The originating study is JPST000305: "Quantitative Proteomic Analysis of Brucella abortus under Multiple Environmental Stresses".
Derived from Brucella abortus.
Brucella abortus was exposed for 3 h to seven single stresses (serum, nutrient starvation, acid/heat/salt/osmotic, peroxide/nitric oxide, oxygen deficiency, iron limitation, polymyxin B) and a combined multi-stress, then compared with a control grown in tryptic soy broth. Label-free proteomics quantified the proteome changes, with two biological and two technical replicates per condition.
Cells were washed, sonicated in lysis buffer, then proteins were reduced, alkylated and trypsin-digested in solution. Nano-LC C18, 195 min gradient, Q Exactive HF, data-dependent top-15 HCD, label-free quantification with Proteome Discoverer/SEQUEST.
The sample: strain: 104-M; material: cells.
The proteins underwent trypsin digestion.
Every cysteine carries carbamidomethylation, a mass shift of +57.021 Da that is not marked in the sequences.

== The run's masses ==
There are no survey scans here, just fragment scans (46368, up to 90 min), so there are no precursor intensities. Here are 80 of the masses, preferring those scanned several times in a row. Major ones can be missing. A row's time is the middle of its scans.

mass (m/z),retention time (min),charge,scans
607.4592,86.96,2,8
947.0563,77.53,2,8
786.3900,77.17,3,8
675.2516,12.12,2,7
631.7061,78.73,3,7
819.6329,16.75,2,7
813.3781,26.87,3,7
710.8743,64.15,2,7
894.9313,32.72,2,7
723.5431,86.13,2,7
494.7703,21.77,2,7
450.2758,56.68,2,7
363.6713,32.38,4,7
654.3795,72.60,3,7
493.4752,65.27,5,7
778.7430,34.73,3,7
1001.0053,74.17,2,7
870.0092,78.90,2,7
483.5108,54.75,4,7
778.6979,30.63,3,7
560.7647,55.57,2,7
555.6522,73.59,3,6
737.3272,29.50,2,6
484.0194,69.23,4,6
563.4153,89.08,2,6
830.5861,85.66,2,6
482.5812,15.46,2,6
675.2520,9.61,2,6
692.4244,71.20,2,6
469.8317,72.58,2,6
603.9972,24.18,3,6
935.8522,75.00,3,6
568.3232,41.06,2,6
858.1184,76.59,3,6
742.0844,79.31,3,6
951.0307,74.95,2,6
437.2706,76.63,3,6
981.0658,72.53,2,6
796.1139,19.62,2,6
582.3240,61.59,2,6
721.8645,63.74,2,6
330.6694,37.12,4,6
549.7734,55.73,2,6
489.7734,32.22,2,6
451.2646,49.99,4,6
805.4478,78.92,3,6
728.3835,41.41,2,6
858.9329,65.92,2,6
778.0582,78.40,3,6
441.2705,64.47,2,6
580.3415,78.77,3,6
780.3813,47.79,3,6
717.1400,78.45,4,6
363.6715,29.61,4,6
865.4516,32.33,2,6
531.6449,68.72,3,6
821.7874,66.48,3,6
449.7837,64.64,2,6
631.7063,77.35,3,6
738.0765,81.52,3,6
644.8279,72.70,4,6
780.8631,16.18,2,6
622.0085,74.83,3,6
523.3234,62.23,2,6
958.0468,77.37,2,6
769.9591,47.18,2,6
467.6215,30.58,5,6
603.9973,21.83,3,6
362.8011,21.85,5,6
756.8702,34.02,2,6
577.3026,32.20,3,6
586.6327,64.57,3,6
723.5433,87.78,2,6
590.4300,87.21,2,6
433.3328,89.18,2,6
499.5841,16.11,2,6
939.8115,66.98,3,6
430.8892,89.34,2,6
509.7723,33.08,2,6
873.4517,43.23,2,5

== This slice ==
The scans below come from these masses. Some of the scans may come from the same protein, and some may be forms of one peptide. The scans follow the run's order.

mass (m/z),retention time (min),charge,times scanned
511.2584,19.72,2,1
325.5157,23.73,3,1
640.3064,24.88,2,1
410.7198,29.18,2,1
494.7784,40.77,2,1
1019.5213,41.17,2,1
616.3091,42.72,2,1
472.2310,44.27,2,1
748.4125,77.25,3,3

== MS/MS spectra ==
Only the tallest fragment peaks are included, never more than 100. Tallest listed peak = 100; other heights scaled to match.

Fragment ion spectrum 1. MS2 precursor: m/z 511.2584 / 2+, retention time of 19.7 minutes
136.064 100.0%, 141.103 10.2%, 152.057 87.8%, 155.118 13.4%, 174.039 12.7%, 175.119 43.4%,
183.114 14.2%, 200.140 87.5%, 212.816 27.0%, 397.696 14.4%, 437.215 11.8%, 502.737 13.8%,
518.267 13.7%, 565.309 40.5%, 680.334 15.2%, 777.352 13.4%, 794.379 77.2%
Putative peptide: NINDKFDR - firm
From: Cfa, cyclopropane-fatty-acyl-phospholipid synthase (cfa, Q57ER6)
Fragment assignments: [(175.12, "y1"), (200.14, "a2"), (397.70, "y6^2"), (437.22, "y3"), (565.31, "y4"), (680.33, "y5"), (777.35, "y6-NH3"), (794.38, "y6")]

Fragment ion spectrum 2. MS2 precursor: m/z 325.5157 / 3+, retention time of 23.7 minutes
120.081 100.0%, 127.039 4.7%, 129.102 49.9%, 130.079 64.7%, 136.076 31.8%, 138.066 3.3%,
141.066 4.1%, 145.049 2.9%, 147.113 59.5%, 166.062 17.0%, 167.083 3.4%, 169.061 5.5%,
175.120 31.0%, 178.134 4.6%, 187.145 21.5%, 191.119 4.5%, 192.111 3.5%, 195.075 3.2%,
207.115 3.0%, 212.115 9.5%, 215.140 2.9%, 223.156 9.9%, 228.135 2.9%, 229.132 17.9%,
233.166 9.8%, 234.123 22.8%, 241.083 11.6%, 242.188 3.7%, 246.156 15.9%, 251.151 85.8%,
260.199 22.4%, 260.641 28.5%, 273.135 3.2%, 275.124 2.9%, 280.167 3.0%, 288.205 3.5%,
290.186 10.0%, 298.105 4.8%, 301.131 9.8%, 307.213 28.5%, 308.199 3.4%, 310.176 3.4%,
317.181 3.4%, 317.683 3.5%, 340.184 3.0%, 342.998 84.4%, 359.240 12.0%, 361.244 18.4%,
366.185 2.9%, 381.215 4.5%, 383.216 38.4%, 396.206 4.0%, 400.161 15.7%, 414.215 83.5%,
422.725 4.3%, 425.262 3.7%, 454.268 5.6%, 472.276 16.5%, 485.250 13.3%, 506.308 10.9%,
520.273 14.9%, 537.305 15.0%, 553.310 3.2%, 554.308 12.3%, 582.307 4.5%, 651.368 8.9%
Putative peptide: LHYAETLK - firm
From: Cfa, cyclopropane-fatty-acyl-phospholipid synthase (cfa, Q57ER6)
Fragment assignments: [(129.10, "y1-H2O"), (136.08, "imm. Y"), (147.11, "y1"), (223.16, "a2"), (234.12, "b4-H2O^2"), (242.19, "y2-H2O"), (251.15, "b2"), (260.20, "y2"), (361.24, "y3"), (396.21, "b3-H2O"), (414.22, "b3"), (472.28, "y4-H2O"), (485.25, "b4")]

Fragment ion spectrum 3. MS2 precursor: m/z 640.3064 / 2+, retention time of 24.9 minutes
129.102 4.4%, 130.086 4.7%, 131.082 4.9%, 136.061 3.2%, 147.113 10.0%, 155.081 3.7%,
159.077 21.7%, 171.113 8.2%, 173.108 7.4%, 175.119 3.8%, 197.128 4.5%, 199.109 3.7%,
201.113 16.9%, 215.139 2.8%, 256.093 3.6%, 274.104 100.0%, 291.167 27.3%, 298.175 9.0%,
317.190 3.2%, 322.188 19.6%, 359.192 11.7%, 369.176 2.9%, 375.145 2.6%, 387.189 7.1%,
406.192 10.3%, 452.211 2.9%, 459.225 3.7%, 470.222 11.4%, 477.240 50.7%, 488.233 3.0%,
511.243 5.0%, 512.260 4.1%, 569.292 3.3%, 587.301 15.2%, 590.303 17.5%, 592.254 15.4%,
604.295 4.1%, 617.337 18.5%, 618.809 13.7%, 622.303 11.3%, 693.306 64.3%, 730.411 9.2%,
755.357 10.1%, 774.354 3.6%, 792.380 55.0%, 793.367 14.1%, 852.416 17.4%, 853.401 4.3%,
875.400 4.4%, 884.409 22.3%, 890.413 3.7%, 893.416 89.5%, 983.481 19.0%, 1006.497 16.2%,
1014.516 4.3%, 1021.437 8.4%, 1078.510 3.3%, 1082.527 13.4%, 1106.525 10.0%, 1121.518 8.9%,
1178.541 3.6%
Putative peptide: TGDLTVTDADGSK - firm
From: Cfa, cyclopropane-fatty-acyl-phospholipid synthase (cfa, Q57ER6)
Fragment assignments: [(129.10, "y1-H2O"), (130.09, "y1-NH3"), (131.08, "a2"), (147.11, "y1"), (159.08, "b2"), (197.13, "internal-LT-H2O"), (215.14, "internal-LT"), (256.09, "b3-H2O"), (274.10, "b3"), (291.17, "y3"), (359.19, "a4"), (369.18, "b4-H2O"), (387.19, "b4"), (406.19, "y4"), (459.23, "y5-H2O"), (470.22, "b5-H2O"), (488.23, "b5"), (569.29, "b6-H2O"), (587.30, "b6"), (592.25, "y6"), (693.31, "y7"), (774.35, "y8-H2O"), (792.38, "y8"), (875.40, "y9-H2O"), (893.42, "y9"), (1006.50, "y10"), (1121.52, "y11"), (1178.54, "y12")]

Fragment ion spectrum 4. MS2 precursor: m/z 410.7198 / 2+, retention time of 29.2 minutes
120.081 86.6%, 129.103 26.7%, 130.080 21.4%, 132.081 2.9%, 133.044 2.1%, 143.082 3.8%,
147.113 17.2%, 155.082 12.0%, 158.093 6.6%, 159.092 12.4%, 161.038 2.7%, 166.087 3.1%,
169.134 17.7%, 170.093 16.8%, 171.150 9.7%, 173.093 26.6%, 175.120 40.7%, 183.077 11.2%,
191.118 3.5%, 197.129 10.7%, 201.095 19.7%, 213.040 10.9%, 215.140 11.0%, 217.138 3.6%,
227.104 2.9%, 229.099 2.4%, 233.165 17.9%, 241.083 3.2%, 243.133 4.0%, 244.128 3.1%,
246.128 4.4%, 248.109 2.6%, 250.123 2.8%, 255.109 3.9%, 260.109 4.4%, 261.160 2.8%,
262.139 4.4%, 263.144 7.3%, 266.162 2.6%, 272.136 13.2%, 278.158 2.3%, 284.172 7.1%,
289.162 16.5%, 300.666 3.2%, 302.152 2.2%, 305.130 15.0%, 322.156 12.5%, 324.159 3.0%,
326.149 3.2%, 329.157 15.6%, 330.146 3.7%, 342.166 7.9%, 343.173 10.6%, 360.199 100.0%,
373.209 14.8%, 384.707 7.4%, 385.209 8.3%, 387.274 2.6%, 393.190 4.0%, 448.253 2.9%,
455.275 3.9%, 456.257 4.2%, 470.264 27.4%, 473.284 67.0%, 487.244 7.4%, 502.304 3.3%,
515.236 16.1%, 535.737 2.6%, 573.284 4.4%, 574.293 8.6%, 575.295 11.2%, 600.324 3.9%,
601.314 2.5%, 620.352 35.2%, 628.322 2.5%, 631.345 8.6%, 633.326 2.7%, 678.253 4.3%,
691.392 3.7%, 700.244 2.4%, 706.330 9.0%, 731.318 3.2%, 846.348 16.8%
Putative peptide: EAFLANR - firm
From: Cfa, cyclopropane-fatty-acyl-phospholipid synthase (cfa, Q57ER6)
Fragment assignments: [(120.08, "imm. F"), (158.09, "y1-NH3"), (173.09, "a2"), (175.12, "y1"), (183.08, "b2-H2O"), (233.17, "internal-FL-CO"), (261.16, "internal-FL"), (272.14, "y2-NH3"), (289.16, "y2"), (330.15, "b3-H2O"), (343.17, "y3-NH3"), (360.20, "y3"), (455.28, "y4-H2O"), (456.26, "y4-NH3"), (473.28, "y4"), (620.35, "y5"), (691.39, "y6")]

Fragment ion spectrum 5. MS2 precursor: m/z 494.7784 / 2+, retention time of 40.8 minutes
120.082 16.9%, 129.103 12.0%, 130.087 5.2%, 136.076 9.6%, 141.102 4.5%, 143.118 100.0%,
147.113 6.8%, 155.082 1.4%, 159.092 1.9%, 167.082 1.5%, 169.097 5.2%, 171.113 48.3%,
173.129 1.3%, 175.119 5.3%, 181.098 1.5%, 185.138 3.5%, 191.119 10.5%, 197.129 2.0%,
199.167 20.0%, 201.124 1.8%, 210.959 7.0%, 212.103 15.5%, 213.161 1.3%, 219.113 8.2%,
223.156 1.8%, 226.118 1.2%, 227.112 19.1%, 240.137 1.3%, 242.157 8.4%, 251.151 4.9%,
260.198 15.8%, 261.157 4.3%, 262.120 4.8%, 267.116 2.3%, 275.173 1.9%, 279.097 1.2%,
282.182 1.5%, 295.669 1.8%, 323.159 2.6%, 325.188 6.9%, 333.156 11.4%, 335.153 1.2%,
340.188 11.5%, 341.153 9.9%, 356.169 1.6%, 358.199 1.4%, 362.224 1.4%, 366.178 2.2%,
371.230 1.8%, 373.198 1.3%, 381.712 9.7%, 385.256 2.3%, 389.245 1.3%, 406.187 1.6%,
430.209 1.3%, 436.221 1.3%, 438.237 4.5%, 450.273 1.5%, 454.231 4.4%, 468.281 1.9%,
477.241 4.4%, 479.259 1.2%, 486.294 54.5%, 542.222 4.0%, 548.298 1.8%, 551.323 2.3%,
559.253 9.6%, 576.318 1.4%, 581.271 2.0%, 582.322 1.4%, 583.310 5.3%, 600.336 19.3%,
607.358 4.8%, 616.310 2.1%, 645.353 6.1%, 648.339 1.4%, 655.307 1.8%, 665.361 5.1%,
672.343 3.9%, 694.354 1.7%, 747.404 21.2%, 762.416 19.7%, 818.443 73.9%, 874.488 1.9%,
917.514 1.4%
Putative peptide: AVAFNPELK - firm
From: Cfa, cyclopropane-fatty-acyl-phospholipid synthase (cfa, Q57ER6)
Fragment assignments: [(120.08, "imm. F"), (129.10, "y1-H2O"), (130.09, "y1-NH3"), (143.12, "a2"), (147.11, "y1"), (171.11, "b2"), (191.12, "internal-AF-CO"), (212.10, "internal-NP"), (219.11, "internal-AF"), (260.20, "y2"), (262.12, "internal-FN"), (333.16, "internal-AFN"), (340.19, "internal-PEL"), (371.23, "y3-H2O"), (389.25, "y3"), (430.21, "internal-AFNP"), (454.23, "internal-NPEL"), (468.28, "y4-H2O"), (486.29, "y4"), (582.32, "y5-H2O"), (583.31, "y5-NH3"), (600.34, "y5"), (747.40, "y6"), (818.44, "y7"), (917.51, "y8")]
Probably mixed in: ILPNIYQK, 2+, precursor 494.80. Ions: y2 275.17, y3 438.24, y4 551.32, y5 665.36, y6 762.42

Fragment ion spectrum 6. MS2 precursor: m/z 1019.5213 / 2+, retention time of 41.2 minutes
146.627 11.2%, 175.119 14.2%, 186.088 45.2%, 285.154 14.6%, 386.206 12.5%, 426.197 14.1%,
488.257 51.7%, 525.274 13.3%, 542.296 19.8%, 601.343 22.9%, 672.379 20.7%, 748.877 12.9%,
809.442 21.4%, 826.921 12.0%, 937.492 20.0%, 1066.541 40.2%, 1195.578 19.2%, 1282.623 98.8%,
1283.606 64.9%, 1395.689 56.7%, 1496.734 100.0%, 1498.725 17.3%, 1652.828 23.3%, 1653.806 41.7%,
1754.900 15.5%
Putative peptide: ANVTGVTLSEEQHAIANQR - firm
From: Cfa, cyclopropane-fatty-acyl-phospholipid synthase (cfa, Q57ER6)
Fragment assignments: [(175.12, "y1"), (186.09, "b2"), (285.15, "b3"), (386.21, "b4"), (426.20, "b5-NH3"), (488.26, "y4"), (525.27, "b6-NH3"), (542.30, "b6"), (601.34, "y5"), (672.38, "y6"), (748.88, "y13^2"), (809.44, "y7"), (826.92, "y15^2"), (937.49, "y8"), (1066.54, "y9"), (1195.58, "y10"), (1282.62, "y11"), (1395.69, "y12"), (1496.73, "y13"), (1652.83, "y15")]

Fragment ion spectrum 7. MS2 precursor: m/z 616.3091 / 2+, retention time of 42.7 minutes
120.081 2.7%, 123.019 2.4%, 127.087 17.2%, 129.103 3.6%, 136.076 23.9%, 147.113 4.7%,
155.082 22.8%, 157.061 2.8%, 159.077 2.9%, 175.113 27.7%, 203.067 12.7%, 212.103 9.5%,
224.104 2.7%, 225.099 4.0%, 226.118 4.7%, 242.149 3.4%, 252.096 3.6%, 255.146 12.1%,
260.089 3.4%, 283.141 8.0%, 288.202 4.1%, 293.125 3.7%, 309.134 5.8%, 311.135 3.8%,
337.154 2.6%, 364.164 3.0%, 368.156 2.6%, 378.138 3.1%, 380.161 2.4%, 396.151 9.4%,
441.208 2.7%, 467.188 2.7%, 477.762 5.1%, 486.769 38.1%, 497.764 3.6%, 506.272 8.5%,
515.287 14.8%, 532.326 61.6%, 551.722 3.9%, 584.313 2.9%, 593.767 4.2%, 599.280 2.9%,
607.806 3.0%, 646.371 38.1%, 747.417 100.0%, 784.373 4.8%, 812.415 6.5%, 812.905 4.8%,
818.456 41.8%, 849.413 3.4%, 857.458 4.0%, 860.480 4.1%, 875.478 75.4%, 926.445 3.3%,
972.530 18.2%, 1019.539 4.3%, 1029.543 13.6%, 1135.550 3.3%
Putative peptide: SDGPGATNPFIR - firm
From: Cfa, cyclopropane-fatty-acyl-phospholipid synthase (cfa, Q57ER6)
Fragment assignments: [(120.08, "imm. F"), (127.09, "internal-GP-CO"), (155.08, "internal-GP"), (203.07, "b2"), (212.10, "internal-NP"), (226.12, "internal-PGA"), (260.09, "b3"), (283.14, "internal-GPGA"), (288.20, "y2"), (396.15, "b5-H2O"), (441.21, "internal-PGATN"), (467.19, "b6-H2O"), (477.76, "y9-H2O^2"), (486.77, "y9^2"), (506.27, "y10-H2O^2"), (532.33, "y4"), (646.37, "y5"), (747.42, "y6"), (818.46, "y7"), (875.48, "y8"), (972.53, "y9"), (1029.54, "y10")]

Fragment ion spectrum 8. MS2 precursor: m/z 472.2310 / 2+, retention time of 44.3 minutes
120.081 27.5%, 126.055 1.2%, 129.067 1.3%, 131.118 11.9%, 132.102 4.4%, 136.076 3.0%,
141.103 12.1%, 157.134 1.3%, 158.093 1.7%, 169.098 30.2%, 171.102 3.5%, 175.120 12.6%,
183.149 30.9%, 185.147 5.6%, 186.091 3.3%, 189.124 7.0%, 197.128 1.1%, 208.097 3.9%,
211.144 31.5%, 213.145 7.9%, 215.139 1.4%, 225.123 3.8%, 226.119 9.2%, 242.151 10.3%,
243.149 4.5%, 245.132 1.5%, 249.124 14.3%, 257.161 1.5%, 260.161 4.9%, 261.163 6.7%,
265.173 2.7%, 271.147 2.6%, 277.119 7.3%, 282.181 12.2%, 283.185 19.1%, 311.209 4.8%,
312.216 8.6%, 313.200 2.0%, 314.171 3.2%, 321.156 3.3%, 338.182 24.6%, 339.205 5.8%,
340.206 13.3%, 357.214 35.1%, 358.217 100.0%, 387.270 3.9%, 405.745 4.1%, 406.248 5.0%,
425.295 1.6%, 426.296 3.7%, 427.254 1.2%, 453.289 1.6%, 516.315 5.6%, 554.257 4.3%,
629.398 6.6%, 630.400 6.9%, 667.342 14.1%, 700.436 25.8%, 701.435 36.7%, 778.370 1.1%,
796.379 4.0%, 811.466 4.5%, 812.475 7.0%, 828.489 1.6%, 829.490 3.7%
Putative peptide: FELTDYR - firm
From: Cfa, cyclopropane-fatty-acyl-phospholipid synthase (cfa, Q57ER6)
Fragment assignments: [(120.08, "imm. F"), (136.08, "imm. Y"), (158.09, "y1-NH3"), (175.12, "y1"), (249.12, "a2"), (277.12, "b2"), (321.16, "y2-NH3"), (338.18, "y2"), (554.26, "y4"), (667.34, "y5"), (778.37, "y6-H2O"), (796.38, "y6")]
Probably mixed in: LQAIEIVR, 2+, precursor 471.29. Ions: b2 242.15, y3 387.27, y4 516.32, y5 629.40, y6 700.44, y7 828.49

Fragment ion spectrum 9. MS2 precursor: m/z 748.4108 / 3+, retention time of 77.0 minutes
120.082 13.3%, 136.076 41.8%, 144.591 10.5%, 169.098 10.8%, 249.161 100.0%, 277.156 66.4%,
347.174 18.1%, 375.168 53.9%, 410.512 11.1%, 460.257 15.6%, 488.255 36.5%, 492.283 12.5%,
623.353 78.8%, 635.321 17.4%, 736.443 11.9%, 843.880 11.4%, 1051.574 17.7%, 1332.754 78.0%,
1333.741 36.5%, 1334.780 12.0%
Putative peptide: YIFPGGYIPALSEVLPHIEK - good
From: Cfa, cyclopropane-fatty-acyl-phospholipid synthase (cfa, Q57ER6)
Fragment assignments: [(120.08, "imm. F"), (136.08, "imm. Y"), (169.10, "internal-PA"), (249.16, "a2"), (277.16, "b2"), (375.17, "internal-PGGY"), (488.26, "internal-PGGYI"), (623.35, "y5"), (635.32, "b6"), (736.44, "y6"), (1051.57, "y9"), (1332.75, "y12")]

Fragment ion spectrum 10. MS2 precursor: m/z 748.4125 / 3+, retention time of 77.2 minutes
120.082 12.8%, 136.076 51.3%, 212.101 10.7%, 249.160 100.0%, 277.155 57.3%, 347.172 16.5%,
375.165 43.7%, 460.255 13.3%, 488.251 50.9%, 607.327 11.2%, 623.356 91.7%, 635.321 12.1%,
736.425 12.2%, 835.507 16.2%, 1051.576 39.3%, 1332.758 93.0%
The same precursor as scan 9 and at about the same time. Recurring here: that scan's b2, b6, y5, y9 and y12.
Putative peptide: YIFPGGYIPALSEVLPHIEK - good
From: Cfa, cyclopropane-fatty-acyl-phospholipid synthase (cfa, Q57ER6)
Fragment assignments: [(120.08, "imm. F"), (136.08, "imm. Y"), (212.10, "internal-PGG"), (249.16, "a2"), (277.16, "b2"), (375.17, "internal-PGGY"), (488.25, "internal-PGGYI"), (607.33, "a6"), (623.36, "y5"), (635.32, "b6"), (736.43, "y6"), (835.51, "y7"), (1051.58, "y9"), (1332.76, "y12")]

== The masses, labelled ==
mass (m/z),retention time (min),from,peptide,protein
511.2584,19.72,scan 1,NINDKFDR,cfa
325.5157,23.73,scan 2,LHYAETLK,cfa
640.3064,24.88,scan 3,TGDLTVTDADGSK,cfa
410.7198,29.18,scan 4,EAFLANR,cfa
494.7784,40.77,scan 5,AVAFNPELK,cfa
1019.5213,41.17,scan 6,ANVTGVTLSEEQHAIANQR,cfa
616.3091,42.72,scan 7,SDGPGATNPFIR,cfa
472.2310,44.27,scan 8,FELTDYR,cfa
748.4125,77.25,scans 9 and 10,YIFPGGYIPALSEVLPHIEK,cfa

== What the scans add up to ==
- Scans 1, 2, 3, 4, 5, 6, 7, 8, 9 and 10: 9 peptides of Cfa, cyclopropane-fatty-acyl-phospholipid synthase (cfa, Q57ER6). These scans cover residues 15-27, 50-58, 198-216, 228-242, 282-293, 295-314, 327-334 and 338-344 of its 426 residues.